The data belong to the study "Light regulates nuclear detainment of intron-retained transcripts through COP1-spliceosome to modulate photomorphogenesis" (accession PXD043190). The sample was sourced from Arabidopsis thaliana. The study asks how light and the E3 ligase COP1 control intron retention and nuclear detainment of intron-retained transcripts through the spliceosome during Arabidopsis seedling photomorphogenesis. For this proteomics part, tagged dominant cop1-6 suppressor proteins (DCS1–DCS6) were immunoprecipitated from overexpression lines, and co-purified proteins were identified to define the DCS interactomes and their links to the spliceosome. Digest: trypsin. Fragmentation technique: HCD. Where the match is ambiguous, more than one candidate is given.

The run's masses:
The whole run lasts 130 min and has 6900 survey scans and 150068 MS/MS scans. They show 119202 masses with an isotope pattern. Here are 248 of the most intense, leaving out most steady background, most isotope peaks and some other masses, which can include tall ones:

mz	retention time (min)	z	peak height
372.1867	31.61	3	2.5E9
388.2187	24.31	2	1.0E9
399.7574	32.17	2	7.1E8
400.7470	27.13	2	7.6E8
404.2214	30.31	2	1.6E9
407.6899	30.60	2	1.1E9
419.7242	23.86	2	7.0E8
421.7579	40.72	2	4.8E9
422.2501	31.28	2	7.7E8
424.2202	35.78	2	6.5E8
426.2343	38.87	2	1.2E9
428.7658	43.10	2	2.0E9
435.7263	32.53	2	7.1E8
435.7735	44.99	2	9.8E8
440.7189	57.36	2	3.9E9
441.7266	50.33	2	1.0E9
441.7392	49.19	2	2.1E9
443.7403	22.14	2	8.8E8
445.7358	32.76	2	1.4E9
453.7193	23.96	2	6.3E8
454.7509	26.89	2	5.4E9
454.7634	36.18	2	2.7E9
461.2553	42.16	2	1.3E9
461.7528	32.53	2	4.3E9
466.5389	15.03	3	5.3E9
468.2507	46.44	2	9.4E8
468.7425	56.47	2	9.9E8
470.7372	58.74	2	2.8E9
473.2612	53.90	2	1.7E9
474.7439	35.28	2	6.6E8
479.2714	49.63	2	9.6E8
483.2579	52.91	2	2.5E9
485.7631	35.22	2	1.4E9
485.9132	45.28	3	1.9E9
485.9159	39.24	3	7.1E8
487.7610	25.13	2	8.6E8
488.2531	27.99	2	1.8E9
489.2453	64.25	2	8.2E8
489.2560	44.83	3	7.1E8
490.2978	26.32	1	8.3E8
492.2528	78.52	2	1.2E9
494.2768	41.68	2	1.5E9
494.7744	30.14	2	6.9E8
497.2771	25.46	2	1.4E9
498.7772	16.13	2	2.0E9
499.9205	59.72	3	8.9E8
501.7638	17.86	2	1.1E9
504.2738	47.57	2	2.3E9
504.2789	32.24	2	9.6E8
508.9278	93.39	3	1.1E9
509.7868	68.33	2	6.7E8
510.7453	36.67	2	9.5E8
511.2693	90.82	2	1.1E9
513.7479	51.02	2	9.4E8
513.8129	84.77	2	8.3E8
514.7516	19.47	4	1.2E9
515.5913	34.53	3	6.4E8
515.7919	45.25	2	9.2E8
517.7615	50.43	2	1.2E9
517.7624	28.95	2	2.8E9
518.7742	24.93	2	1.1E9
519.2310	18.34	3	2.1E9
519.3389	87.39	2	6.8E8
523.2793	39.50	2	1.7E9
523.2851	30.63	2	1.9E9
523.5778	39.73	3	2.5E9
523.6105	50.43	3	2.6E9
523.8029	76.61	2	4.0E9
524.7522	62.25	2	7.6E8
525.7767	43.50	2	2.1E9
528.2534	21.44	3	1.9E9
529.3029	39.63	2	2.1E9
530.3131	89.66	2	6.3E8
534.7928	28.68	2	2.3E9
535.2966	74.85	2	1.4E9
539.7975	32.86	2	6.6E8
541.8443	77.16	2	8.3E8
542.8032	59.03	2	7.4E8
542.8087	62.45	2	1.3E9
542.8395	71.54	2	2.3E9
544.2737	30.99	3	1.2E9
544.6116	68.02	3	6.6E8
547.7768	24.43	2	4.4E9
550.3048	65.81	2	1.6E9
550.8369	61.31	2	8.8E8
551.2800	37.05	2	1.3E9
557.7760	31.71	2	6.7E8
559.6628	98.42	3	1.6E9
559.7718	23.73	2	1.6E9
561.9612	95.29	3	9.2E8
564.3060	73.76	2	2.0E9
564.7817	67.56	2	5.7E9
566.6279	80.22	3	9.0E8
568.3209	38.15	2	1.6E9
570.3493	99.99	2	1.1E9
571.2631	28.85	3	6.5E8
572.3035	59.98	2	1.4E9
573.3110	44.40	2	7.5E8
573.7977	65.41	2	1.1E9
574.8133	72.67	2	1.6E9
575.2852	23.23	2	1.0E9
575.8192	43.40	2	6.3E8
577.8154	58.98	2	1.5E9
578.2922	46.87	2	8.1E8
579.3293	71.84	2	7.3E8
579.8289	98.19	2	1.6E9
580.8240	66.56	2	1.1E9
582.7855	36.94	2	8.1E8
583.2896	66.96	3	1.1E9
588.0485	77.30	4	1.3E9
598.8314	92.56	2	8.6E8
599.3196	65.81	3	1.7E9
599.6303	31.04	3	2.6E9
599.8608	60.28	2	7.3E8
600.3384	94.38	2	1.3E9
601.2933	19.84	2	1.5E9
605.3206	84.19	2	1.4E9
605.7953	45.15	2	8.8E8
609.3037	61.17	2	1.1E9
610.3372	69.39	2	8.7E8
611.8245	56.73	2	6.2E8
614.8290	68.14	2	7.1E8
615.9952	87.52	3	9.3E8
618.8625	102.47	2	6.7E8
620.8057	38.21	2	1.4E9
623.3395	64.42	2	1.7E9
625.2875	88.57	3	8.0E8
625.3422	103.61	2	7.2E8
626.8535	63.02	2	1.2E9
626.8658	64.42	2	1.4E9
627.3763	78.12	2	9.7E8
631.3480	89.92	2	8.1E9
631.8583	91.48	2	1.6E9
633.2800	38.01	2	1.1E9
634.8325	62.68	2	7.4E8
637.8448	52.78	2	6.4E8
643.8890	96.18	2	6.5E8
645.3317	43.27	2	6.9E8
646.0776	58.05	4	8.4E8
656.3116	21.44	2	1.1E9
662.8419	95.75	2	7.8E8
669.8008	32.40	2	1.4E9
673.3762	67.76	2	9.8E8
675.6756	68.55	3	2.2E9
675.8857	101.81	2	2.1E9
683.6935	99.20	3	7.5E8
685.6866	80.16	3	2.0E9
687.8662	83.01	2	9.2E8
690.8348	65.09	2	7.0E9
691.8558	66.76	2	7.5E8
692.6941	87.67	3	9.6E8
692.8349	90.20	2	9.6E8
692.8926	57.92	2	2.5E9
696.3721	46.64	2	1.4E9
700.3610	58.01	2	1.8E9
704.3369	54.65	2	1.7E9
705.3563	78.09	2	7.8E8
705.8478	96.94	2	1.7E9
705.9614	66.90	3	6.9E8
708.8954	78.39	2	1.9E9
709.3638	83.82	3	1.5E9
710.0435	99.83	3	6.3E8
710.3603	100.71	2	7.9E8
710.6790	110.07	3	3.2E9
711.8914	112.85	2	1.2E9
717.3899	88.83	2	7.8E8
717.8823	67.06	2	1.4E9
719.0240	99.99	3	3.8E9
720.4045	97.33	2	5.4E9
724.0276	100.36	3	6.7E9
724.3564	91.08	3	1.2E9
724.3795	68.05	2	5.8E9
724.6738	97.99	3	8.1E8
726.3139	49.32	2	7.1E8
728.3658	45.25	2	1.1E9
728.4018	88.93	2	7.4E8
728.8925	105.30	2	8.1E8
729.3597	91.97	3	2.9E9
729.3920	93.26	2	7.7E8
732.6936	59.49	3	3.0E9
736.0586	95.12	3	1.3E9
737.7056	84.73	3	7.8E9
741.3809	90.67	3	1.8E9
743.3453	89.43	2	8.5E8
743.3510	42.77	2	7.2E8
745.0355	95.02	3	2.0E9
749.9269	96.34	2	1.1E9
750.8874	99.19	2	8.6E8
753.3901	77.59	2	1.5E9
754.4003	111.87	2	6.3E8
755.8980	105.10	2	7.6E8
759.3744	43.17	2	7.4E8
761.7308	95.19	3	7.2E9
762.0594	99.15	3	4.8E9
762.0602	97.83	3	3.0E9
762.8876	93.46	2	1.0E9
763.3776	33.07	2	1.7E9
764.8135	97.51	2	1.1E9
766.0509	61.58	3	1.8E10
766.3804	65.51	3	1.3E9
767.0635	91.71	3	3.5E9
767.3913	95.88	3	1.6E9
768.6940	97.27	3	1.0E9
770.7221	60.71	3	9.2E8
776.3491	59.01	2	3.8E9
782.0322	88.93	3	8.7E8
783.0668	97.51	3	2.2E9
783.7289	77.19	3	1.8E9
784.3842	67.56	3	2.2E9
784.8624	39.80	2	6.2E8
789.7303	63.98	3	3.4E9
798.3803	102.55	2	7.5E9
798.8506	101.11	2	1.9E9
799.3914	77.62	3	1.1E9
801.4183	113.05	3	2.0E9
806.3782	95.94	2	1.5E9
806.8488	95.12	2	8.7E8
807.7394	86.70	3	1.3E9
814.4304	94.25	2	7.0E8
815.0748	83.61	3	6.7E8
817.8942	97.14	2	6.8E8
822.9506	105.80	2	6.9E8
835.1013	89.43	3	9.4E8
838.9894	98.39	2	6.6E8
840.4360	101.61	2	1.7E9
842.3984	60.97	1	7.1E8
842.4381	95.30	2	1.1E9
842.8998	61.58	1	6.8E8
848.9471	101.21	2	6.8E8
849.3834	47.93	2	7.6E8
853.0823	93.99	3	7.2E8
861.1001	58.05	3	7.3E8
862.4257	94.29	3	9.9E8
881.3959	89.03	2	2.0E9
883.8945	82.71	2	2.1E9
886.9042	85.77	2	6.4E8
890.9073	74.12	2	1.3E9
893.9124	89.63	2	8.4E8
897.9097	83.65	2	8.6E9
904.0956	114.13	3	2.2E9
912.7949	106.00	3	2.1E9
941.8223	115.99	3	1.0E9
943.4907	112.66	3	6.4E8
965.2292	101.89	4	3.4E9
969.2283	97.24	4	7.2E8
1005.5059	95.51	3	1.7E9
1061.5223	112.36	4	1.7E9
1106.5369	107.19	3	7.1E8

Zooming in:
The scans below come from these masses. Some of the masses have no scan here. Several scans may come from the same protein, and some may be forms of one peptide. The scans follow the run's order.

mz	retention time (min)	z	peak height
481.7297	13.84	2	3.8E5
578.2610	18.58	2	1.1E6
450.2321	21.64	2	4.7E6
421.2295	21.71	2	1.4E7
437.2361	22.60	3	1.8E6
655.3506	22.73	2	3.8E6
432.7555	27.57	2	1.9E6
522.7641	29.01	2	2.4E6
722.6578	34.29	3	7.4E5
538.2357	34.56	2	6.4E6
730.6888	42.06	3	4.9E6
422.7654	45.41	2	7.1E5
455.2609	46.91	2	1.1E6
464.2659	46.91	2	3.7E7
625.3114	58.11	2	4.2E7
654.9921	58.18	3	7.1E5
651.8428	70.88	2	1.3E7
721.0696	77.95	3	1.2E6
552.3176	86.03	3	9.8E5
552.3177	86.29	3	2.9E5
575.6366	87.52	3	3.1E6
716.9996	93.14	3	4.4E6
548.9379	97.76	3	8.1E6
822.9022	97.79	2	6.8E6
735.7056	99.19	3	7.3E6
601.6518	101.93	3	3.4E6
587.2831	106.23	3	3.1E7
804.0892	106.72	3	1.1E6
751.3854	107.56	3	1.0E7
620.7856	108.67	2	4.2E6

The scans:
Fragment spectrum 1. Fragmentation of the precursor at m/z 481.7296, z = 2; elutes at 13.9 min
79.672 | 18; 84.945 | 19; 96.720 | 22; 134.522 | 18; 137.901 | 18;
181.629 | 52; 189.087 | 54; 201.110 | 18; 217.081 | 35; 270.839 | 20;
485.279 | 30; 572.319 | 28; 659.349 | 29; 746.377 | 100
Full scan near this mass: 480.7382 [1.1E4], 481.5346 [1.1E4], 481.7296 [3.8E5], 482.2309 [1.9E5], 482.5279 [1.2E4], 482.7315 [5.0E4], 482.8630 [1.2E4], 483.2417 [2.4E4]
Sequences that fit:
#1 SESSSPNVR (confident)
Ions assigned:
485.279 → y4+
572.319 → y5+
659.349 → y6+
746.377 → y7+
217.081 → b2+
189.087 → a2+

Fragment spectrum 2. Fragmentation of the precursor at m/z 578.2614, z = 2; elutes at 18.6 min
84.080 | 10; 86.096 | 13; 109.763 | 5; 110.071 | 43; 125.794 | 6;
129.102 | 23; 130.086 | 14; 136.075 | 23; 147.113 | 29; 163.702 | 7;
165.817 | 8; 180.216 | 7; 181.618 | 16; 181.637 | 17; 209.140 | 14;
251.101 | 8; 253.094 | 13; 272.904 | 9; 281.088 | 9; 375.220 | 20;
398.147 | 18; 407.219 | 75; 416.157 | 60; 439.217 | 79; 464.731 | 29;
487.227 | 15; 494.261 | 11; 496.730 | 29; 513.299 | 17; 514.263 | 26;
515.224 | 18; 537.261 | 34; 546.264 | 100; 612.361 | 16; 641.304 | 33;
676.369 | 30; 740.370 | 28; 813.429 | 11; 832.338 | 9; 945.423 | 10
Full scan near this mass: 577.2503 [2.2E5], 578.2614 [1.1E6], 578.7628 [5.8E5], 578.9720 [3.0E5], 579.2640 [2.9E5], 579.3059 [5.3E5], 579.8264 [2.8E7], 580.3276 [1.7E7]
Sequences that fit:
#1 YDHVM(ox)SM(ox)IK (confident)
Ions assigned:
147.113 → y1+
494.261 → y4+
641.304 → y5+
740.370 → y6+
439.217 → y7++
496.730 → y8++
416.157 → b3+
515.224 → b4+
129.102 → y1-H2O+
130.086 → y1-NH3+
676.369 → y6-CH4SO+
813.429 → y7-CH4SO+
407.219 → y7-CH4SO++
464.731 → y8-CH4SO++
398.147 → b3-H2O+
251.101 → a2+
487.227 → a4+
546.264 → prec-CH4SO++
253.094 → int DH
84.080 → immonium K-NH3
86.096 → immonium L/I
110.071 → immonium H
136.075 → immonium Y

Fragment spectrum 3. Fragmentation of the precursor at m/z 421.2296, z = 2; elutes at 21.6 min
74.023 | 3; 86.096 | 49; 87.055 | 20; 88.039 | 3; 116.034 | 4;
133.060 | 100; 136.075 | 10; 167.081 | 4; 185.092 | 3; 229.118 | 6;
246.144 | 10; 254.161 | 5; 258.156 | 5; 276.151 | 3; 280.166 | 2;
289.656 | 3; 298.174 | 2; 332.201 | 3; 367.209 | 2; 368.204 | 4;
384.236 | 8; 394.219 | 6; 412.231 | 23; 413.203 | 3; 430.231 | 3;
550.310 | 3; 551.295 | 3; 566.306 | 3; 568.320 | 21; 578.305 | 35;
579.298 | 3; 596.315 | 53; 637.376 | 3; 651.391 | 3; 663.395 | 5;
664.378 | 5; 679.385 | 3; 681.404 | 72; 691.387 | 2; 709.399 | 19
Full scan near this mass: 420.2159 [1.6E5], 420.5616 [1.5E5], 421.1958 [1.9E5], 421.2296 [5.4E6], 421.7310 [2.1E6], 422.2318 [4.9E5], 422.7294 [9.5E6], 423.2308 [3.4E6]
Sequences that fit:
#1 RPGTPSLN (probable)
Ions assigned:
133.060 → y1+
246.144 → y2+
430.231 → y4+
254.161 → b2+
412.231 → b4+
596.315 → b6+
709.399 → b7+
116.034 → y1-NH3+
229.118 → y2-NH3+
413.203 → y4-NH3+
394.219 → b4-H2O+
578.305 → b6-H2O+
289.656 → b6-H2O++
691.387 → b7-H2O+
384.236 → a4+
568.320 → a6+
681.404 → a7+
167.081 → int PS-H2O
185.092 → int PS
280.166 → int PSL-H2O
298.174 → int PSL
86.096 → immonium L/I
87.055 → immonium N

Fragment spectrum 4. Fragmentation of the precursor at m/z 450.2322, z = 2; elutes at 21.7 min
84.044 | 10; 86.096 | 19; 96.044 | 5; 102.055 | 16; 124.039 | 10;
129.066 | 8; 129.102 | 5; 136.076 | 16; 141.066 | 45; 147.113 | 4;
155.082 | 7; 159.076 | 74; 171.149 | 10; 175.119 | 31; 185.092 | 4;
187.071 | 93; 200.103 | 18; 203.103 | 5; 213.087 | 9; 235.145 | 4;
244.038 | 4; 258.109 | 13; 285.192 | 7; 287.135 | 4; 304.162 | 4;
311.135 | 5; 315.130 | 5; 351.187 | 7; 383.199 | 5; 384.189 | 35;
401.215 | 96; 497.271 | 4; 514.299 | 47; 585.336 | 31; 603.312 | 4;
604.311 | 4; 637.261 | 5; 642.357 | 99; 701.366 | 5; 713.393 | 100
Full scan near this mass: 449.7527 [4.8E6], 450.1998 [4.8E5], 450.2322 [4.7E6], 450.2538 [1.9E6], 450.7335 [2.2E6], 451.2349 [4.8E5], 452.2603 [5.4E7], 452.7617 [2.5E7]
Sequences that fit:
#1 GEAGALPER (confident)
Ions assigned:
175.119 → y1+
304.162 → y2+
401.215 → y3+
514.299 → y4+
585.336 → y5+
642.357 → y6+
713.393 → y7+
187.071 → b2+
258.109 → b3+
315.130 → b4+
287.135 → y2-NH3+
384.189 → y3-NH3+
497.271 → y4-NH3+
159.076 → a2+
129.066 → int AG
200.103 → int AGA
84.044 → immonium E-H2O
86.096 → immonium L/I
102.055 → immonium E

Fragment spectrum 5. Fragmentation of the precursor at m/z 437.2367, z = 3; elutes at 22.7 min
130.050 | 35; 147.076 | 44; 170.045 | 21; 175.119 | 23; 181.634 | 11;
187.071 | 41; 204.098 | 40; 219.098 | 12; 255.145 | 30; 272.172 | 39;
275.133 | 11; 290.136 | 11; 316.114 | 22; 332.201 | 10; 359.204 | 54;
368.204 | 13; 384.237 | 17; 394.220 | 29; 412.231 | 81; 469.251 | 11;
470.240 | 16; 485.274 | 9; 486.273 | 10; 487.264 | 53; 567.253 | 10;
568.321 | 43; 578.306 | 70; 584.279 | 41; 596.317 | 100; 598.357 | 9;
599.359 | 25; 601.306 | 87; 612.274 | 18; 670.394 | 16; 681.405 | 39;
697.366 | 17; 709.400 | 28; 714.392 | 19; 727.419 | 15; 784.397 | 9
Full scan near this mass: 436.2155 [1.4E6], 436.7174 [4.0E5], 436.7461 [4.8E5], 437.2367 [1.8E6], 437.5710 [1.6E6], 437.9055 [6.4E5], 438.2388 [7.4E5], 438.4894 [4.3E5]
Against scan 3, the neutral mass is about 468.24 Da heavier. Recurring here: scan 3's b4+, b6+ and b7+. Moved by the same mass: scan 3's y1+ to 601.306 (y5+ here), y2+ to 714.392 (y6+ here).
Sequences that fit:
#1 RPGTPSLNQSPR (confident)
Ions assigned:
175.119 → y1+
272.172 → y2+
359.204 → y3+
487.264 → y4+
601.306 → y5+
714.392 → y6+
412.231 → b4+
255.145 → b5++
596.317 → b6+
709.400 → b7+
469.251 → y4-H2O+
470.240 → y4-NH3+
584.279 → y5-NH3+
697.366 → y6-NH3+
784.397 → y7-NH3+
394.220 → b4-H2O+
578.306 → b6-H2O+
384.237 → a4+
568.321 → a6+
681.405 → a7+

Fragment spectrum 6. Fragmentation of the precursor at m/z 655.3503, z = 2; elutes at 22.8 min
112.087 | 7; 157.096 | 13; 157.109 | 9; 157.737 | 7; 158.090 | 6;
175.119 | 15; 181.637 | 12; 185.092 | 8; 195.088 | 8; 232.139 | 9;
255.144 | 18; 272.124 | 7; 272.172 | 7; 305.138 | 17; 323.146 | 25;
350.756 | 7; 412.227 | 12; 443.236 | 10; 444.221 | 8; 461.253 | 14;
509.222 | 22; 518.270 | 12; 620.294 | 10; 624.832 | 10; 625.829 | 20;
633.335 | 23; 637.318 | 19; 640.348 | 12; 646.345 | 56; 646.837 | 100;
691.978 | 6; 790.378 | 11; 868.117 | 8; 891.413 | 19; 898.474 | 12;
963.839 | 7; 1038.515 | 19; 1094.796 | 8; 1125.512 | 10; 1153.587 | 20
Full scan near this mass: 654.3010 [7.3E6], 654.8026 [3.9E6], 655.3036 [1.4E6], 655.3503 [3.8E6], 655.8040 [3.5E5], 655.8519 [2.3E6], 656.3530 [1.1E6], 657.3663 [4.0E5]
Same neutral mass as scan 5, in a different charge state and at about the same time. The peaks in common include scan 5's b4+, y1+ and y2+.
Sequences that fit:
#1 RPGTPSLNQSPR (probable)
Ions assigned:
175.119 → y1+
272.172 → y2+
898.474 → y8+
1153.587 → y11+
412.227 → b4+
1038.515 → b10+
157.109 → y1-H2O+
158.090 → y1-NH3+
255.144 → y2-NH3+
646.345 → prec-H2O++
646.837 → prec-NH3++
157.096 → int PS-CO
185.092 → int PS
112.087 → immonium R-NH3

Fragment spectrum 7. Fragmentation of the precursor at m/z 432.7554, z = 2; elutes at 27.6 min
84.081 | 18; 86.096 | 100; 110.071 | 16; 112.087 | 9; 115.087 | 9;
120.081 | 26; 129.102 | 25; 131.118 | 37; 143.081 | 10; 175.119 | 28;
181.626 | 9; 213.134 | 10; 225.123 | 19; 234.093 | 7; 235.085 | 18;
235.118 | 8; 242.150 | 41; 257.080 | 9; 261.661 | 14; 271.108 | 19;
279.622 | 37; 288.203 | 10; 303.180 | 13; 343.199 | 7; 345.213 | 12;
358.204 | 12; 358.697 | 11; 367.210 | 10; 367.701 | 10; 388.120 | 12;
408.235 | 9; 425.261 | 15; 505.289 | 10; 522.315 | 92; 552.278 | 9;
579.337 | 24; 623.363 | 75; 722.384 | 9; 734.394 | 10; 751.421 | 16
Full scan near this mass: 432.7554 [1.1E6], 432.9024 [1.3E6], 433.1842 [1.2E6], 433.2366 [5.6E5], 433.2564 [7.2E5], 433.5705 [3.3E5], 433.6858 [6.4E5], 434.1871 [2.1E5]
Sequences that fit:
#1 LQTPHLR (confident)
Ions assigned:
175.119 → y1+
288.203 → y2+
425.261 → y3+
522.315 → y4+
261.661 → y4++
623.363 → y5+
751.421 → y6+
242.150 → b2+
343.199 → b3+
408.235 → y3-NH3+
505.289 → y4-NH3+
303.180 → y5-H2O++
734.394 → y6-NH3+
367.210 → y6-H2O++
367.701 → y6-NH3++
225.123 → b2-NH3+
235.118 → int PH
86.096 → immonium L/I
110.071 → immonium H
112.087 → immonium R-NH3

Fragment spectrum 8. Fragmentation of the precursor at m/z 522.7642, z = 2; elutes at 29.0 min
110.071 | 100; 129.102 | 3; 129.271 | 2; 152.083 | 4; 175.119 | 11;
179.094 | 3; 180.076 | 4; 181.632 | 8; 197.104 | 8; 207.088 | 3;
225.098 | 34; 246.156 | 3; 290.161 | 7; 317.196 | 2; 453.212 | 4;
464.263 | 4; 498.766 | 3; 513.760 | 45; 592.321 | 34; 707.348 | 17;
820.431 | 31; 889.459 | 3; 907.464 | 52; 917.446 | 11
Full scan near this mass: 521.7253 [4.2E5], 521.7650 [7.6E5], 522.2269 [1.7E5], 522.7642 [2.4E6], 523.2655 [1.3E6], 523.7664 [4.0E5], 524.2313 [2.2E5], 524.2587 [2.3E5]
Sequences that fit:
#1 HSLDGAFAAR (confident)
Ions assigned:
175.119 → y1+
246.156 → y2+
317.196 → y3+
464.263 → y4+
592.321 → y6+
707.348 → y7+
820.431 → y8+
907.464 → y9+
225.098 → b2+
453.212 → b4+
889.459 → y9-H2O+
207.088 → b2-H2O+
197.104 → a2+
513.760 → prec-H2O++
110.071 → immonium H

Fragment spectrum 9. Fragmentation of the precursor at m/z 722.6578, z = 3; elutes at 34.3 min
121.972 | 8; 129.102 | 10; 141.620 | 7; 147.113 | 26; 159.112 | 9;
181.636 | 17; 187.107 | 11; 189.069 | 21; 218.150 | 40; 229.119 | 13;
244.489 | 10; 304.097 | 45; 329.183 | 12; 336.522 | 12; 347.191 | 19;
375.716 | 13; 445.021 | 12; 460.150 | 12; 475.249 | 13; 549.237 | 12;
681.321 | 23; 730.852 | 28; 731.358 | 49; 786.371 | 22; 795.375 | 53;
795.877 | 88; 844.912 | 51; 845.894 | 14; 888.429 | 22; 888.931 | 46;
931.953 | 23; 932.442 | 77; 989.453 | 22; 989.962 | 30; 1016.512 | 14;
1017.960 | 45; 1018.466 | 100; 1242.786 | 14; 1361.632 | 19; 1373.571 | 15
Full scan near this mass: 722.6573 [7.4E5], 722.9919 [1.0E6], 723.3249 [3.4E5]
Sequences that fit:
#1 MGDSSVEVTDENREAAQEAK (confident)
Ions assigned:
147.113 → y1+
218.150 → y2+
347.191 → y3+
475.249 → y4+
1016.512 → y9+
1361.632 → y12+
681.321 → y12++
730.852 → y13++
795.375 → y14++
844.912 → y15++
888.429 → y16++
931.953 → y17++
989.453 → y18++
1017.960 → y19++
189.069 → b2+
304.097 → b3+
129.102 → y1-H2O+
329.183 → y3-H2O+
786.371 → y14-H2O++
460.150 → b5-H2O+
159.112 → int SV-CO
187.107 → int SV
229.119 → int VE
731.358 → y13++ M+1
795.877 → y14++ M+1
888.931 → y16++ M+1
989.962 → y18++ M+1
1018.466 → y19++ M+1

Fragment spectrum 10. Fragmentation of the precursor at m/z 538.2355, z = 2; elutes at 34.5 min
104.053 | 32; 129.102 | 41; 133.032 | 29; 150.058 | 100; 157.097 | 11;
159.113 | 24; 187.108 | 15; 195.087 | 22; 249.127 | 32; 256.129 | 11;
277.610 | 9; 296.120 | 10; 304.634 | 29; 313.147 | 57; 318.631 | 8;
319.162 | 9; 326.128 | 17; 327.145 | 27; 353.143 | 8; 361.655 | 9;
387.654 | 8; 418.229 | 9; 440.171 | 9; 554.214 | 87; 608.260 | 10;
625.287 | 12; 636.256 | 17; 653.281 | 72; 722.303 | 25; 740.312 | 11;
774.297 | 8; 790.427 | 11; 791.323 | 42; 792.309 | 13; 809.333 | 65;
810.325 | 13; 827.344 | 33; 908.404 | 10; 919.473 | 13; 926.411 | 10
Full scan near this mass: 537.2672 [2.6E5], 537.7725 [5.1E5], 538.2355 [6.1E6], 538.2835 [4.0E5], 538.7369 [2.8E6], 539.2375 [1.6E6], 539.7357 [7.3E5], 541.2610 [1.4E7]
Sequences that fit:
#1 GHMNNVSSVM (confident)
Ions assigned:
150.058 → y1+
249.127 → y2+
195.087 → b2+
326.128 → b3+
440.171 → b4+
554.214 → b5+
277.610 → b5++
653.281 → b6+
327.145 → b6++
740.312 → b7+
827.344 → b8+
926.411 → b9+
636.256 → b6-NH3+
318.631 → b6-NH3++
722.303 → b7-H2O+
361.655 → b7-H2O++
809.333 → b8-H2O+
810.325 → b8-NH3+
908.404 → b9-H2O+
625.287 → a6+
159.113 → int VS-CO
187.108 → int VS
104.053 → immonium M

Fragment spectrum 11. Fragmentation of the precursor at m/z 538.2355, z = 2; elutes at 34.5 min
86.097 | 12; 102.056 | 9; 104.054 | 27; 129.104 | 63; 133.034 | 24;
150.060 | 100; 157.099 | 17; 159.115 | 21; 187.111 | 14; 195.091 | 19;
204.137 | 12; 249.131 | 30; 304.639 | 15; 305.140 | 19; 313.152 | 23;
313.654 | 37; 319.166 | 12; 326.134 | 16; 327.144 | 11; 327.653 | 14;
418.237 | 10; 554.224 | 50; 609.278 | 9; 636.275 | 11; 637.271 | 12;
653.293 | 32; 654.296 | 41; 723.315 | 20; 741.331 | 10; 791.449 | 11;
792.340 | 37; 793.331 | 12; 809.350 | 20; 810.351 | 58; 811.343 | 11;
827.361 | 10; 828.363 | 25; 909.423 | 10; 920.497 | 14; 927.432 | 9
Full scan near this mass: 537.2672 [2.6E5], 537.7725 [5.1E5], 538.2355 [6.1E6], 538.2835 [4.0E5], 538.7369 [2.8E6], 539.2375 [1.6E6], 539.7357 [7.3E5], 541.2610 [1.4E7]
The same precursor as scan 10 and at about the same time. Shared peaks include that scan's b2+, b3+, b5+, b6+, b8+, y1+ and y2+.
Sequences that fit:
#1 GHMNNVSSVM (confident)
Ions assigned:
150.060 → y1+
249.131 → y2+
195.091 → b2+
326.134 → b3+
554.224 → b5+
653.293 → b6+
827.361 → b8+
809.350 → b8-H2O+
104.054 → immonium M

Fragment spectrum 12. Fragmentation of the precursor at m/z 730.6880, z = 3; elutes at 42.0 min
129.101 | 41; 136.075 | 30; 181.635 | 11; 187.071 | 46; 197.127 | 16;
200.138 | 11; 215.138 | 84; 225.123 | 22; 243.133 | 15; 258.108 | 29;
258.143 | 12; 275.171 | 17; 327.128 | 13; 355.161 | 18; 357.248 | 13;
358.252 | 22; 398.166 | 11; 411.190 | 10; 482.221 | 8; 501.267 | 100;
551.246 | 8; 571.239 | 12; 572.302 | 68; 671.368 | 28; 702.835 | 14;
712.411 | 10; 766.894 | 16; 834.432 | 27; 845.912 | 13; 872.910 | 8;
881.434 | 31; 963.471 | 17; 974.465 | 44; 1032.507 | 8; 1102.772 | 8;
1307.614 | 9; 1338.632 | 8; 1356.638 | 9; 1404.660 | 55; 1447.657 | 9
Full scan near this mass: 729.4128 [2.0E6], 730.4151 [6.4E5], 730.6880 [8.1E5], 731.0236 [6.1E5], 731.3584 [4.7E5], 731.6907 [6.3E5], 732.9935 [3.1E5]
Sequences that fit:
#1 ELGEASAKPSEQEYVAPEQK (confident)
Ions assigned:
275.171 → y2+
501.267 → y4+
572.302 → y5+
671.368 → y6+
834.432 → y7+
963.471 → y8+
1307.614 → y11+
1404.660 → y12+
702.835 → y12++
766.894 → y13++
845.912 → y15++
881.434 → y16++
974.465 → y18++
243.133 → b2+
1356.638 → b13+
129.101 → y1-H2O+
258.143 → y2-NH3+
872.910 → y16-NH3++
225.123 → b2-H2O+
411.190 → b4-H2O+
482.221 → b5-H2O+
1338.632 → b13-H2O+
215.138 → a2+
187.071 → int GE
200.138 → int AK
258.108 → int EQ
355.161 → int PEQ
136.075 → immonium Y

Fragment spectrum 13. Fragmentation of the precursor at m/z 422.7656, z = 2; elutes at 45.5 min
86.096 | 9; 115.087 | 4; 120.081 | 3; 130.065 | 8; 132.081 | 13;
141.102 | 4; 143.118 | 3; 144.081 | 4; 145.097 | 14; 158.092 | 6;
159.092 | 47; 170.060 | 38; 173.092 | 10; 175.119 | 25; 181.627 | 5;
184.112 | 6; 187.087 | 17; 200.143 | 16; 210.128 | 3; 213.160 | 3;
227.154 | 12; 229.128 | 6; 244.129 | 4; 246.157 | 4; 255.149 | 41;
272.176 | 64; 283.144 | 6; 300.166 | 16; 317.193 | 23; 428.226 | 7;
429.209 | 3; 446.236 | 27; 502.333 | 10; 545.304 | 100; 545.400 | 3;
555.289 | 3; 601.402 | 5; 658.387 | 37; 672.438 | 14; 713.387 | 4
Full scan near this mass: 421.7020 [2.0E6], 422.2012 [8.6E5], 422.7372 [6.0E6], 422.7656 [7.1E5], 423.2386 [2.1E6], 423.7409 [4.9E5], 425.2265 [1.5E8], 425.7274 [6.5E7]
Sequences that fit:
#1 TAAVTLLR (probable)
Ions assigned:
175.119 → y1+
502.333 → y4+
601.402 → y5+
672.438 → y6+
173.092 → b2+
244.129 → b3+
158.092 → y1-NH3+
145.097 → a2+
86.096 → immonium L/I

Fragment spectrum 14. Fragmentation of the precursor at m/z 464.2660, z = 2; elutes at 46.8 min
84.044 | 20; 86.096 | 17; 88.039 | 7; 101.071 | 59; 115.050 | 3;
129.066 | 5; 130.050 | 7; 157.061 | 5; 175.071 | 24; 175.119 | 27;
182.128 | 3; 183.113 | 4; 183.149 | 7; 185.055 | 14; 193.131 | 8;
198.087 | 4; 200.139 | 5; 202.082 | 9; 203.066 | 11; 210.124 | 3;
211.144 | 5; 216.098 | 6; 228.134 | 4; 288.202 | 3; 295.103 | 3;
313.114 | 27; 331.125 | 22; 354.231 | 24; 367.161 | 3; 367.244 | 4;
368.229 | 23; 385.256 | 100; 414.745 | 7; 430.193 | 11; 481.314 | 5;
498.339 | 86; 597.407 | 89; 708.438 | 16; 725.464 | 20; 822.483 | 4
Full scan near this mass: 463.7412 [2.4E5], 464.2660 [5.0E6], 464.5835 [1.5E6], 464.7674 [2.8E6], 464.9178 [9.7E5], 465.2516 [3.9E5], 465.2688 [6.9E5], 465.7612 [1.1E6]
Sequences that fit:
#1 DSQVIPIR (confident)
Ions assigned:
175.119 → y1+
288.202 → y2+
385.256 → y3+
498.339 → y4+
597.407 → y5+
725.464 → y6+
203.066 → b2+
331.125 → b3+
430.193 → b4+
367.244 → y3-H2O+
368.229 → y3-NH3+
481.314 → y4-NH3+
708.438 → y6-NH3+
185.055 → b2-H2O+
313.114 → b3-H2O+
88.039 → a1+
175.071 → a2+
183.149 → int IP-CO
198.087 → int SQ-H2O
200.139 → int QV-CO
211.144 → int IP
216.098 → int SQ
228.134 → int QV
84.044 → immonium Q-NH3
86.096 → immonium L/I
101.071 → immonium Q

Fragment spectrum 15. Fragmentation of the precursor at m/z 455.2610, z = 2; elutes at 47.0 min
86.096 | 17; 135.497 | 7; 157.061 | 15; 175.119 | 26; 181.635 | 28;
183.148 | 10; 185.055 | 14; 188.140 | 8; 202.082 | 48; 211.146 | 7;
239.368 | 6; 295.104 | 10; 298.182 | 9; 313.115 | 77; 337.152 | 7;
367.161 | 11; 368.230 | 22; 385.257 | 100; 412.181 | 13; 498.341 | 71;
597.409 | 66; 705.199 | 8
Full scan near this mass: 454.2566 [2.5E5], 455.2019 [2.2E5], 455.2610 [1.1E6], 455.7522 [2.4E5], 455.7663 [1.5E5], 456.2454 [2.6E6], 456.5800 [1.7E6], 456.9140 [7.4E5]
Against scan 14, this peptide measures about 18.01 Da lighter. Shared peaks include that scan's y1+, y3+, y4+ and y5+. Shifted by that mass: that scan's b2+ to 185.055, b3+ to 313.115, b4+ to 412.181.
Sequences that fit:
#1 D(-h2o)SQVIPIR (possible)
#2 DS(-h2o)QVIPIR (unlikely)
The peaks do not settle the modification site.
Ions assigned (first sequence):
175.119 → y1+
385.257 → y3+
498.341 → y4+
597.409 → y5+
185.055 → b2+
313.115 → b3+
412.181 → b4+
368.230 → y3-NH3+
295.104 → b3-H2O+
157.061 → a2+
183.148 → int IP-CO
211.146 → int IP
86.096 → immonium L/I

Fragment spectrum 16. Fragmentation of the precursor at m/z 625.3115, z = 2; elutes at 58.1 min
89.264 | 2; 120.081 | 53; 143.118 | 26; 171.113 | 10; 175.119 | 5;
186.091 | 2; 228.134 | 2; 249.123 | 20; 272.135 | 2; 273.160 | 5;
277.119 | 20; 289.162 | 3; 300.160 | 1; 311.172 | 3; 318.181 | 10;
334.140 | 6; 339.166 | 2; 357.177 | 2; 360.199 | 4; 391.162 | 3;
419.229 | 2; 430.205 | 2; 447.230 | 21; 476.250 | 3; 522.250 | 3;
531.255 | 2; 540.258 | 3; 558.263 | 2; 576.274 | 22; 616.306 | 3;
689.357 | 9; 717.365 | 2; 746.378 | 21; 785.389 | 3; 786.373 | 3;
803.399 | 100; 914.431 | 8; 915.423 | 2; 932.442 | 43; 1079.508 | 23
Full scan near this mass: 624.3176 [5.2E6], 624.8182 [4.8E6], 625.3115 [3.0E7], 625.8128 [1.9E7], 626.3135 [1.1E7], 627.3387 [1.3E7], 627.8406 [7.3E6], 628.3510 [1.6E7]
Sequences that fit:
#1 GIFEGGLESANR (confident)
Ions assigned:
175.119 → y1+
289.162 → y2+
360.199 → y3+
576.274 → y5+
689.357 → y6+
746.378 → y7+
932.442 → y9+
1079.508 → y10+
540.258 → y10++
171.113 → b2+
318.181 → b3+
803.399 → b8+
272.135 → y2-NH3+
430.205 → y4-NH3+
558.263 → y5-H2O+
786.373 → y8-NH3+
914.431 → y9-H2O+
915.423 → y9-NH3+
531.255 → y10-H2O++
785.389 → b8-H2O+
143.118 → a2+
616.306 → prec-H2O++
228.134 → int GGL
249.123 → int FE-CO
277.119 → int FE
334.140 → int FEG
357.177 → int EGGL
391.162 → int FEGG
120.081 → immonium F

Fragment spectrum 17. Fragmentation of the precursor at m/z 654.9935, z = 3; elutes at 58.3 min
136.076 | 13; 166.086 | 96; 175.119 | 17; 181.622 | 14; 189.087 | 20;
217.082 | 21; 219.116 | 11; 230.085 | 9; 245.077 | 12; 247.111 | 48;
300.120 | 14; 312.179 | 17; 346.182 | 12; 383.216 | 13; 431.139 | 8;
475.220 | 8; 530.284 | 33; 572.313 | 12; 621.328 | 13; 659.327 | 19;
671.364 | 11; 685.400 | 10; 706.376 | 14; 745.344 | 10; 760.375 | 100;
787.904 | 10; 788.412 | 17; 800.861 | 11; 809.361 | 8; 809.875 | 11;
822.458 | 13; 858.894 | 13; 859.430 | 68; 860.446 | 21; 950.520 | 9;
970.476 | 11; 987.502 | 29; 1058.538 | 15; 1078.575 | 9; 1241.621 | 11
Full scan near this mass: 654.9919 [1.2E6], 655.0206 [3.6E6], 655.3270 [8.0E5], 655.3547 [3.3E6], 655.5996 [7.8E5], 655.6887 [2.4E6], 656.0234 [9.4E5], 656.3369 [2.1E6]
Sequences that fit:
#1 SETAYAVYQQHLSNRPV (confident)
Ions assigned:
572.313 → y5+
685.400 → y6+
822.458 → y7+
950.520 → y8+
1078.575 → y9+
621.328 → y10++
706.376 → y12++
787.904 → y13++
217.082 → b2+
300.120 → b3-H2O+
189.087 → a2+
136.076 → immonium Y
788.412 → y13++ M+1

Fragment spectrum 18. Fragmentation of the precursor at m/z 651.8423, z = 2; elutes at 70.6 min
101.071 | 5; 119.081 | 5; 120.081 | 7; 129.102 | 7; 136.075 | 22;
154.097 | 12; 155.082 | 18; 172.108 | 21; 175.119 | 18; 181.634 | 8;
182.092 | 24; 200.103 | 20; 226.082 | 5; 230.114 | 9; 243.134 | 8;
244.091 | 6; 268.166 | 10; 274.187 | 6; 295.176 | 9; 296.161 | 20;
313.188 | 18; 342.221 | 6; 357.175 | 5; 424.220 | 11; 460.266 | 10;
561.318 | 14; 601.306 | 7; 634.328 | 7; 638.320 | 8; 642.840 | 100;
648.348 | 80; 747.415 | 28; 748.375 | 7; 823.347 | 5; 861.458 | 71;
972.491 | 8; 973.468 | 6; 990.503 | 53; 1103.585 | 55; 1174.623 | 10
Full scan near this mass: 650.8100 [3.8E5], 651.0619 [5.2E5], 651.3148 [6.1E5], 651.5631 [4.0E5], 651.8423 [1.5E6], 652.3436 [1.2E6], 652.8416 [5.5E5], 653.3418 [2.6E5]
Sequences that fit:
#1 QALEQPLNYAR (probable)
Ions assigned:
175.119 → y1+
861.458 → y7+
990.503 → y8+
1103.585 → y9+
1174.623 → y10+
200.103 → b2+
313.188 → b3+
972.491 → y8-H2O+
973.468 → y8-NH3+
182.092 → b2-H2O+
295.176 → b3-H2O+
296.161 → b3-NH3+
424.220 → b4-H2O+
101.071 → a1+
172.108 → a2+
642.840 → prec-H2O++
243.134 → int LE
136.075 → immonium Y

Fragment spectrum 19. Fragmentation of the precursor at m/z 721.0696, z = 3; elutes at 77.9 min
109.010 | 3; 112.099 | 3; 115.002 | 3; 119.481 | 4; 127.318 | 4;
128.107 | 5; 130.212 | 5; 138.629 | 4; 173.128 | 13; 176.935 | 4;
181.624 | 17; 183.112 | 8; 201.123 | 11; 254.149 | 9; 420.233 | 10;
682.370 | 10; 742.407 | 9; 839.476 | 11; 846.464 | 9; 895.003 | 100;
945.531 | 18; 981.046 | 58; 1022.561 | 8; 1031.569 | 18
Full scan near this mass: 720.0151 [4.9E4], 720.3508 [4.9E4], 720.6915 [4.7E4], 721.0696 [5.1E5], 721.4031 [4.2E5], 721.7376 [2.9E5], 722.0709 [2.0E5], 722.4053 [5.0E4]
Sequences that fit:
#1 VTATPNSLRPITAPPLVEER (probable)
Ions assigned:
742.407 → y6+
839.476 → y7+
420.233 → y7++
846.464 → y15++
895.003 → y16++
945.531 → y17++
981.046 → y18++
1031.569 → y19++
201.123 → b2+
1022.561 → y19-H2O++
183.112 → b2-H2O+
254.149 → b3-H2O+
173.128 → a2+

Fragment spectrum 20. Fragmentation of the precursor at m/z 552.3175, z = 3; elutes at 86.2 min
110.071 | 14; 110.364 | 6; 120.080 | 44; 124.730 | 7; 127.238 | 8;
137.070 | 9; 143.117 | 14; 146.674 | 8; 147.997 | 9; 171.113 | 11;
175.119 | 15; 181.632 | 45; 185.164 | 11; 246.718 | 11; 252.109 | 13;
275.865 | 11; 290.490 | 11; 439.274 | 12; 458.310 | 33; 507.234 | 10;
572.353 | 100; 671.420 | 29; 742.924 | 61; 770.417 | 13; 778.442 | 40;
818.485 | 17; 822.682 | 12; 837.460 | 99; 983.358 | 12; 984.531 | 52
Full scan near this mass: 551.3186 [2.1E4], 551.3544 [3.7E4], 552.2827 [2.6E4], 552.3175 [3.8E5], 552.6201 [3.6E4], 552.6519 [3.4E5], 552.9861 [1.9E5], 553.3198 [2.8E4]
Sequences that fit:
#1 VALRPGAGDFVNGILR (probable)
Ions assigned:
175.119 → y1+
458.310 → y4+
572.353 → y5+
671.420 → y6+
818.485 → y7+
742.924 → y14++
778.442 → y15++
171.113 → b2+
837.460 → b9+
984.531 → b10+
143.117 → a2+
120.080 → immonium F

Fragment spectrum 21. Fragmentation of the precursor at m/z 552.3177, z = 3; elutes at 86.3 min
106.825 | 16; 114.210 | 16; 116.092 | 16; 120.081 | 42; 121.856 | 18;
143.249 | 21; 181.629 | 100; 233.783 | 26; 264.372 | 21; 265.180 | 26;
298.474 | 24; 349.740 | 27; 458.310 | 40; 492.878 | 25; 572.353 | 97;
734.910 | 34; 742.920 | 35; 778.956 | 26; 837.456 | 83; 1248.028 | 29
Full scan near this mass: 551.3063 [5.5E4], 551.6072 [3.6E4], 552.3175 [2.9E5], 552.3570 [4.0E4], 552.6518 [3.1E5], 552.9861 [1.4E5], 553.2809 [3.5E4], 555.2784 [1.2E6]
Same precursor as scan 20 and at about the same time. Shared peaks include scan 20's b9+, y4+, y5+ and y14++.
Sequences that fit:
#1 VALRPGAGDFVNGILR (probable)
Ions assigned:
458.310 → y4+
572.353 → y5+
742.920 → y14++
837.456 → b9+
120.081 → immonium F

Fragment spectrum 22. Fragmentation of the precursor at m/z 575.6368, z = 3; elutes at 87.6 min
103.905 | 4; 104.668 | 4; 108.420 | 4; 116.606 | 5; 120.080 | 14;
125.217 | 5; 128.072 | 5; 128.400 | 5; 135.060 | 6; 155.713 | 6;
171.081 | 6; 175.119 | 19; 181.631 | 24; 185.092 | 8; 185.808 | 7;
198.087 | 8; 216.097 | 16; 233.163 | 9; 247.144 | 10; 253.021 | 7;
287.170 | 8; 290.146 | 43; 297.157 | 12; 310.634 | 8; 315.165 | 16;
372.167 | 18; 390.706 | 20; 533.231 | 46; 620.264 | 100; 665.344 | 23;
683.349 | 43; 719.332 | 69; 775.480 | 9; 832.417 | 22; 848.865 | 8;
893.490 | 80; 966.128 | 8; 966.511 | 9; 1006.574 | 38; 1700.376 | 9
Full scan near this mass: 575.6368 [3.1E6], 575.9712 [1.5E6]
Sequences that fit:
#1 SFHPTLPLIVSGADDR (confident)
Ions assigned:
175.119 → y1+
290.146 → y2+
533.231 → y5+
620.264 → y6+
310.634 → y6++
719.332 → y7+
832.417 → y8+
372.167 → b3+
683.349 → b6+
390.706 → b7++
893.490 → b8+
1006.574 → b9+
665.344 → b6-H2O+
198.087 → int SGA-H2O
216.097 → int SGA
315.165 → int VSGA
120.080 → immonium F

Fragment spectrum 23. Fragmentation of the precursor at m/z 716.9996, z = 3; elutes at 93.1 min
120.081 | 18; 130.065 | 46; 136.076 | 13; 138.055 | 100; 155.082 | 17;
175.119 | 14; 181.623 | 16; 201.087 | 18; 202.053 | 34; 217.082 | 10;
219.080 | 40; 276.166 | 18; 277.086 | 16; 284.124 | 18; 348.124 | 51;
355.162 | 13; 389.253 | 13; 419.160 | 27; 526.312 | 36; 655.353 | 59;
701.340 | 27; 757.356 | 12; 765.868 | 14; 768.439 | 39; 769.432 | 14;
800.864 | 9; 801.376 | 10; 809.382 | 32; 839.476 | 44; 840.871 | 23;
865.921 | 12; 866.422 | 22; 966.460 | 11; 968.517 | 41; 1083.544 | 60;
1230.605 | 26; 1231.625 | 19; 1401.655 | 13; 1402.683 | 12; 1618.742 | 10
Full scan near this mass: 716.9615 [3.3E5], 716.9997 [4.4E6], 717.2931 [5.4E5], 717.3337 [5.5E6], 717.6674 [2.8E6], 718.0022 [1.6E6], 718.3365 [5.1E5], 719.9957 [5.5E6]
Sequences that fit:
#1 AM(ox)EALSEGNFDEAIEHLTR (confident)
Ions assigned:
175.119 → y1+
276.166 → y2+
389.253 → y3+
526.312 → y4+
655.353 → y5+
768.439 → y6+
839.476 → y7+
968.517 → y8+
1083.544 → y9+
1230.605 → y10+
701.340 → y12++
765.868 → y13++
809.382 → y14++
865.921 → y15++
219.080 → b2+
348.124 → b3+
419.160 → b4+
757.356 → y13-NH3++
800.864 → y14-NH3++
155.082 → b2-CH4SO+
284.124 → b3-CH4SO+
355.162 → b4-CH4SO+
201.087 → int EA
217.082 → int SE
277.086 → int M(ox)E
120.081 → immonium F
866.422 → y15++ M+1

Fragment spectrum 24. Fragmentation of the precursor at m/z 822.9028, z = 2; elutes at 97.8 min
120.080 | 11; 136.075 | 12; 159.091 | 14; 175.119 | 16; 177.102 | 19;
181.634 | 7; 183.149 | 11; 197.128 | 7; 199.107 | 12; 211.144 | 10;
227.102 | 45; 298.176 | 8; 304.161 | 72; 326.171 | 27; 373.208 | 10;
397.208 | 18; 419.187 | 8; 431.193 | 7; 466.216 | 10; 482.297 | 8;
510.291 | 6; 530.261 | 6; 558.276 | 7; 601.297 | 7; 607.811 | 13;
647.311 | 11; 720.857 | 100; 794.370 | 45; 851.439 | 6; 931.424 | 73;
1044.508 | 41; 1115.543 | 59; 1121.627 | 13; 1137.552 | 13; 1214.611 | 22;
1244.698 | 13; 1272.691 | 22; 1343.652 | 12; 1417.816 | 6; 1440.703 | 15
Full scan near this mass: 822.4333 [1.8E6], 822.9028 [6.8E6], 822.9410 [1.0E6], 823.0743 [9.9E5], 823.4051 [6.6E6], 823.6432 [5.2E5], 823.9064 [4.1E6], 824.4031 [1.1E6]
Sequences that fit:
#1 GFPEVALHFVEDER (confident)
Ions assigned:
175.119 → y1+
304.161 → y2+
419.187 → y3+
794.370 → y6+
931.424 → y7+
466.216 → y7++
1044.508 → y8+
1115.543 → y9+
558.276 → y9++
1214.611 → y10+
607.811 → y10++
1343.652 → y11+
1440.703 → y12+
720.857 → y12++
431.193 → b4+
530.261 → b5+
601.297 → b6+
851.439 → b8+
177.102 → a2+
199.107 → int PE-CO
227.102 → int PE
326.171 → int PEV
397.208 → int PEVA
510.291 → int PEVAL
120.080 → immonium F

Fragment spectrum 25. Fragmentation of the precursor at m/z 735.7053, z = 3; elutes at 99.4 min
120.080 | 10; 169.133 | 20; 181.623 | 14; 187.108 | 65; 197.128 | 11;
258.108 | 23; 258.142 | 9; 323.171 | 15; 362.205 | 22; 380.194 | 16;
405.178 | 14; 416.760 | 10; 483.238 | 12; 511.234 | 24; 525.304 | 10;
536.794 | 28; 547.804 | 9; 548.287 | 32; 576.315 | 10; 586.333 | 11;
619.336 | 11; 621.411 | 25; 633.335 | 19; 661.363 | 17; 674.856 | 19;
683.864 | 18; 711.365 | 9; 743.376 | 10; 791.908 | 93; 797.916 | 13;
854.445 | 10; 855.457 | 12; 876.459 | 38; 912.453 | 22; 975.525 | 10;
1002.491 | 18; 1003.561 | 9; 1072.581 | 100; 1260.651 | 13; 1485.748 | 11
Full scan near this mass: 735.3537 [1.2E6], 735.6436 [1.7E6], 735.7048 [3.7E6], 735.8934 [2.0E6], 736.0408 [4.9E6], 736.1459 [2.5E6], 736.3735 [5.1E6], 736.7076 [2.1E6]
Sequences that fit:
#1 SSTFVTPPQGMPVSQIWSQK (confident)
Ions assigned:
362.205 → y3+
548.287 → y4+
661.363 → y5+
876.459 → y7+
975.525 → y8+
1072.581 → y9+
536.794 → y9++
1260.651 → y11+
1485.748 → y13+
743.376 → y13++
791.908 → y14++
1002.491 → b10+
258.142 → y2-NH3+
258.108 → b3-H2O+
405.178 → b4-H2O+
169.133 → int PV-CO
187.108 → int VS
197.128 → int PV
323.171 → int PPQ
380.194 → int PPQG
511.234 → int PPQGM
525.304 → int PVSQI
120.080 → immonium F

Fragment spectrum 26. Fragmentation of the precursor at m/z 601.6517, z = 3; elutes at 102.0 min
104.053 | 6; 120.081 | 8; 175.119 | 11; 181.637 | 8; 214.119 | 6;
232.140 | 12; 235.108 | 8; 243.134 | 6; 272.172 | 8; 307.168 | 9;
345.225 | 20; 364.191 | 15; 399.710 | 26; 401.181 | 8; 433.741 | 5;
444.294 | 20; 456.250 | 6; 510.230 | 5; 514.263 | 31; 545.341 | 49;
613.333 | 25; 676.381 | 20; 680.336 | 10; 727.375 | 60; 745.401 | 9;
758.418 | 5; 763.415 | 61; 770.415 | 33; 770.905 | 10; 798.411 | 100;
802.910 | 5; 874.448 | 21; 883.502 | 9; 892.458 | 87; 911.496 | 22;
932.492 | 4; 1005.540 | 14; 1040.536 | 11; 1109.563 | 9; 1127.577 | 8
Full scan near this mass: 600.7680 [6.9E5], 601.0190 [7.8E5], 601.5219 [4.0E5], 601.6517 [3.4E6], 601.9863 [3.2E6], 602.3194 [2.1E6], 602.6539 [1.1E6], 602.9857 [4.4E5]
Sequences that fit:
#1 RDEIVNAIESMTVIGR (confident)
Ions assigned:
175.119 → y1+
232.140 → y2+
345.225 → y3+
444.294 → y4+
545.341 → y5+
676.381 → y6+
763.415 → y7+
892.458 → y8+
1005.540 → y9+
401.181 → b3+
514.263 → b4+
613.333 → b5+
307.168 → b5++
727.375 → b6+
364.191 → b6++
798.411 → b7+
399.710 → b7++
911.496 → b8+
456.250 → b8++
1040.536 → b9+
1127.577 → b10+
680.336 → b12++
745.401 → y7-H2O+
874.448 → y8-H2O+
1109.563 → b10-H2O+
770.415 → a7+
883.502 → a8+
214.119 → int VN
243.134 → int EI
104.053 → immonium M

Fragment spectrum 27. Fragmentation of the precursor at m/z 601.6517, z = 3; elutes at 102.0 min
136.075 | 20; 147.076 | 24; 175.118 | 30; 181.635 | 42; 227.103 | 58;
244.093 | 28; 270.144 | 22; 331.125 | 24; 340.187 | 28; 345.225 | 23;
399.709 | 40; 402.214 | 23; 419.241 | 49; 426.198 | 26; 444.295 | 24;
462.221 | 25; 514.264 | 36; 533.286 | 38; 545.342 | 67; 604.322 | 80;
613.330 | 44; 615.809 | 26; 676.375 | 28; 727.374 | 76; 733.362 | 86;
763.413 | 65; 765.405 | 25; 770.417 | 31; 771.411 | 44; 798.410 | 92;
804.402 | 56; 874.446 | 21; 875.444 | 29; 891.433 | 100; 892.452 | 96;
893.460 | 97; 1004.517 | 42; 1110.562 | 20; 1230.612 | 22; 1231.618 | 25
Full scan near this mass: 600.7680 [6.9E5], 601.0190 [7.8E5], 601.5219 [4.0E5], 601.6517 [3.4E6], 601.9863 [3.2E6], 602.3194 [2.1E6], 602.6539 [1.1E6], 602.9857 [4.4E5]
Same precursor as scan 26 and at about the same time. The peaks in common include scan 26's b7++, y1+, y3+, y4+, y5+, y6+, y7+ and y8+.
Sequences that fit:
#1 RDEIVNAIESMTVIGR (confident)
Ions assigned:
175.118 → y1+
345.225 → y3+
444.295 → y4+
545.342 → y5+
676.375 → y6+
763.413 → y7+
892.452 → y8+
514.264 → b4+
613.330 → b5+
727.374 → b6+
798.410 → b7+
399.709 → b7++
874.446 → y8-H2O+
770.417 → a7+
893.460 → y8+ M+1

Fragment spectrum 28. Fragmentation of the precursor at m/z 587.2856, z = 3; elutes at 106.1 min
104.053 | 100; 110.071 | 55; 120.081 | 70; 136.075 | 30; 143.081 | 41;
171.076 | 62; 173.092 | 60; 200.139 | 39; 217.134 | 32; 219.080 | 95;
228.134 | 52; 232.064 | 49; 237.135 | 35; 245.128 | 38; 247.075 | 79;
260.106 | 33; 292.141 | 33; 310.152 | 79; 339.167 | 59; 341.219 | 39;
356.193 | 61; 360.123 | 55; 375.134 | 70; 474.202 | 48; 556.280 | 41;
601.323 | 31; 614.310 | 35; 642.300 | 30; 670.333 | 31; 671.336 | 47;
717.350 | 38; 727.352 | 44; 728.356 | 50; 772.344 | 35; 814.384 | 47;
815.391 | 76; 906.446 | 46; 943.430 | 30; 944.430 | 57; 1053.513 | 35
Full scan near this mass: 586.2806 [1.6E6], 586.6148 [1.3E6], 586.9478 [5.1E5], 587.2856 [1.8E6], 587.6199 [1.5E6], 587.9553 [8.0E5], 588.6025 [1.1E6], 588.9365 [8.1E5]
Sequences that fit:
#1 SMFLDLFSGSHSYLR (possible)
Ions assigned:
906.446 → y8+
1053.513 → y9+
219.080 → b2+
104.053 → immonium M
110.071 → immonium H
120.081 → immonium F
136.075 → immonium Y

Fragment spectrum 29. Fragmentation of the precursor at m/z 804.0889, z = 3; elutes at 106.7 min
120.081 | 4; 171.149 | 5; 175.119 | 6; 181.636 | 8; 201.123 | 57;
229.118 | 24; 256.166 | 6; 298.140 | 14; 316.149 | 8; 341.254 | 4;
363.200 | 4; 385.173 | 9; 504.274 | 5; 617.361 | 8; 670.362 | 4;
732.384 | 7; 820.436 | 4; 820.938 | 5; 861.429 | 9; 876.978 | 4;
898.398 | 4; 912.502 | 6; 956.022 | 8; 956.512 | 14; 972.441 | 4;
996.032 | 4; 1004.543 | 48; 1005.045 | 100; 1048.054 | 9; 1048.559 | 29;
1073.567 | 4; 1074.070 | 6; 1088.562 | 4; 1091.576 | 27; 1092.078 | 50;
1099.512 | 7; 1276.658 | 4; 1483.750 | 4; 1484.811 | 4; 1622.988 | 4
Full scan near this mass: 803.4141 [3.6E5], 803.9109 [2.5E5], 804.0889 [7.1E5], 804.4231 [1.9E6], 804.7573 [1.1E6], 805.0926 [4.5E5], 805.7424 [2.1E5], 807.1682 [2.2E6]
Sequences that fit:
#1 DLSSPSALRPQVANLEDILSER (confident)
Ions assigned:
175.119 → y1+
504.274 → y4+
617.361 → y5+
732.384 → y6+
861.429 → y7+
1088.562 → y9+
1483.750 → y13+
820.436 → y14++
876.978 → y15++
912.502 → y16++
956.022 → y17++
1004.543 → y18++
1048.054 → y19++
1091.576 → y20++
229.118 → b2+
316.149 → b3+
956.512 → y8-H2O+
996.032 → y18-NH3++
298.140 → b3-H2O+
385.173 → b4-H2O+
201.123 → a2+
820.938 → y14++ M+1
1005.045 → y18++ M+1
1092.078 → y20++ M+1

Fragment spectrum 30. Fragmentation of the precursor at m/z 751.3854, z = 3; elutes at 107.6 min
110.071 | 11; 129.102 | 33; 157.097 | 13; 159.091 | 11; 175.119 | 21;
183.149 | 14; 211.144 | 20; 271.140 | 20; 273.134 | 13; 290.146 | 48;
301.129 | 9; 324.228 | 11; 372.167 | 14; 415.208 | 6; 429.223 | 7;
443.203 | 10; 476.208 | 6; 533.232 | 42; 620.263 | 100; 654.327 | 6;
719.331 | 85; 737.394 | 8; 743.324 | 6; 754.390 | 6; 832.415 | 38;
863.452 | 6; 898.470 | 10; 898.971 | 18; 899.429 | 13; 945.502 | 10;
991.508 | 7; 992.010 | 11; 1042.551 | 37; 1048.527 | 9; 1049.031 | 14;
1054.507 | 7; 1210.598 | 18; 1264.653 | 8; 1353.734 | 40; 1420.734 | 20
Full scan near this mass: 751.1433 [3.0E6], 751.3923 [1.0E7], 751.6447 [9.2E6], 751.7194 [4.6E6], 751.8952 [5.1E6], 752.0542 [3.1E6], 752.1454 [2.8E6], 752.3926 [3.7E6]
Against scan 22, the neutral mass is about 527.25 Da heavier. Recurring here: that scan's y1+, y2+, y5+, y6+, y7+ and y8+. Shifted by that mass, divided by the ion's charge: that scan's b6+ to 1210.598 (b11+ here), b7++ to 654.327 (b12++ here), b8+ to 1420.734 (b13+ here).
Sequences that fit:
#1 GVNWASFHPTLPLIVSGADDR (confident)
Ions assigned:
175.119 → y1+
290.146 → y2+
476.208 → y4+
533.232 → y5+
620.263 → y6+
719.331 → y7+
832.415 → y8+
945.502 → y9+
1042.551 → y10+
1353.734 → y13+
898.470 → y17++
991.508 → y18++
1048.527 → y19++
157.097 → b2+
271.140 → b3+
1210.598 → b11+
654.327 → b12++
1420.734 → b13+
737.394 → y14-NH3++
129.102 → a2+
183.149 → int LP-CO
211.144 → int LP
273.134 → int NW-CO
301.129 → int NW
324.228 → int LPL
372.167 → int NWA
443.203 → int ASFH
110.071 → immonium H
159.091 → immonium W
898.971 → y17++ M+1
992.010 → y18++ M+1
1049.031 → y19++ M+1

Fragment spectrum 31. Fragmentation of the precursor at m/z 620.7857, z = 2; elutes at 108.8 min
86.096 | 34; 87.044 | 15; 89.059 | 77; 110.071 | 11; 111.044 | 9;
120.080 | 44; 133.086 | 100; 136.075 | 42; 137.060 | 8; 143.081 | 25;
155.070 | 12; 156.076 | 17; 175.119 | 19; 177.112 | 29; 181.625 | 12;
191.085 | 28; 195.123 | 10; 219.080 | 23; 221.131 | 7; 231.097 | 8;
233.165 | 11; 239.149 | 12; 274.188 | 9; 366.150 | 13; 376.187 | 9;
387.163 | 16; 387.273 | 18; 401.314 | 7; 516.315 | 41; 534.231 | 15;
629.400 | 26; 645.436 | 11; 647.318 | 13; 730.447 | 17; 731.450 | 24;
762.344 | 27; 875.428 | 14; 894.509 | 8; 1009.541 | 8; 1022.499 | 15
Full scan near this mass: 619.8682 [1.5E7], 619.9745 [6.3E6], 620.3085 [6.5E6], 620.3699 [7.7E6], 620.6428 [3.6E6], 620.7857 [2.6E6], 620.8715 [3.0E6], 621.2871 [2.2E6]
Sequences that fit:
#1 SMFLDLFSGSH (confident)
Ions assigned:
156.076 → y1+
387.163 → y4+
534.231 → y5+
647.318 → y6+
762.344 → y7+
875.428 → y8+
1022.499 → y9+
219.080 → b2+
366.150 → b3+
191.085 → a2+
376.187 → int FLD
86.096 → immonium L/I
110.071 → immonium H
120.080 → immonium F

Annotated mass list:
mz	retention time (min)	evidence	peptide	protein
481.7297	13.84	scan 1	SESSSPNVR	At2g21390 (or a close relative)
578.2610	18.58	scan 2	YDHVM(ox)SM(ox)IK	At2g21390 (or a close relative)
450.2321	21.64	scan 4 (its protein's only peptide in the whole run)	GEAGALPER	At3g06410 (rests on one peptide)
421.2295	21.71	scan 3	RPGTPSLN	At2g21390 (or a close relative)
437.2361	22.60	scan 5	RPGTPSLNQSPR	At2g21390 (or a close relative)
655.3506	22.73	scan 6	RPGTPSLNQSPR	At2g21390 (or a close relative)
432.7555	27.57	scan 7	LQTPHLR	At2g21390 (or a close relative)
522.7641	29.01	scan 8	HSLDGAFAAR	SAM-dependent MTase RsmB/NOP-type domain-containing protein (Q9LK54)
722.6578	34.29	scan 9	MGDSSVEVTDENREAAQEAK	At4g22670
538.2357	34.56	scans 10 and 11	GHMNNVSSVM	At2g21390 (or a close relative)
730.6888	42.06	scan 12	ELGEASAKPSEQEYVAPEQK	hypothetical protein (A0A7G2F6T4)
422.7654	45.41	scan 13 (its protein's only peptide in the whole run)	TAAVTLLR	GATA zinc finger protein (A0A5S9XKC1) (rests on one peptide)
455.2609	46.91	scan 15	D(-h2o)SQVIPIR (site uncertain)	At2g21390 (or a close relative)
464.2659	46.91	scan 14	DSQVIPIR	At2g21390 (or a close relative)
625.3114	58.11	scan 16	GIFEGGLESANR	At2g21390
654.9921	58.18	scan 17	SETAYAVYQQHLSNRPV	GLU1
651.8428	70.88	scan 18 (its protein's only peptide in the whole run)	QALEQPLNYAR	GATL5 (or a close relative) (rests on one peptide)
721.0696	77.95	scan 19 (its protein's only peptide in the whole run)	VTATPNSLRPITAPPLVEER	SWI3A (rests on one peptide)
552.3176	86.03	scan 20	VALRPGAGDFVNGILR	SAM-dependent MTase RsmB/NOP-type domain-containing protein (Q9LK54)
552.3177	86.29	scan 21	VALRPGAGDFVNGILR	SAM-dependent MTase RsmB/NOP-type domain-containing protein (Q9LK54)
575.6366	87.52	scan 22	SFHPTLPLIVSGADDR	At2g21390
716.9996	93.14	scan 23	AM(ox)EALSEGNFDEAIEHLTR	At4g22670
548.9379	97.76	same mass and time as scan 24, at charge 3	GFPEVALHFVEDER	At2g21390 (or a close relative)
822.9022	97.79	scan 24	GFPEVALHFVEDER	At2g21390 (or a close relative)
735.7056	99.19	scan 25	SSTFVTPPQGMPVSQIWSQK	At2g21390
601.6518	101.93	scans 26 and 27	RDEIVNAIESMTVIGR	PAP11
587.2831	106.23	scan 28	SMFLDLFSGSHSYLR (uncertain)	At2g21390, if the peptide is right
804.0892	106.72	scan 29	DLSSPSALRPQVANLEDILSER	GLU1
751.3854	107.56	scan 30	GVNWASFHPTLPLIVSGADDR	At2g21390
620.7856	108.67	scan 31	SMFLDLFSGSH	At2g21390

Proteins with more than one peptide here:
- Scans 1, 2, 3, 5, 6, 7, 10, 11, 14, 15, 16, 22, 24, 25, 30 and 31: 13 peptides of Coatomer subunit alpha-2 (At2g21390, Q9SJT9). These scans cover residues 206-226, 246-255, 350-369, 610-618, 635-648, 816-827, 899-918, 952-962, 983-991 and 1089-1095 of its 1218 residues. 8 of the peptides could also come from a close relative. Scan 28 may belong here too.
- Scans 8, 20 and 21: 2 peptides of SAM-dependent MTase RsmB/NOP-type domain-containing protein (Q9LK54). These scans cover residues 186-201 and 517-526 of its 531 residues.
- Scans 9 and 23: 2 peptides of FAM10 family protein At4g22670 (At4g22670, Q93YR3). These scans cover residues 108-127 and 130-148 of its 441 residues.
- Scans 17 and 29: 2 peptides of Ferredoxin-dependent glutamate synthase 1, chloroplastic/mitochondrial (GLU1, Q9ZNZ7). These scans cover residues 82-103 and 924-940 of its 1622 residues.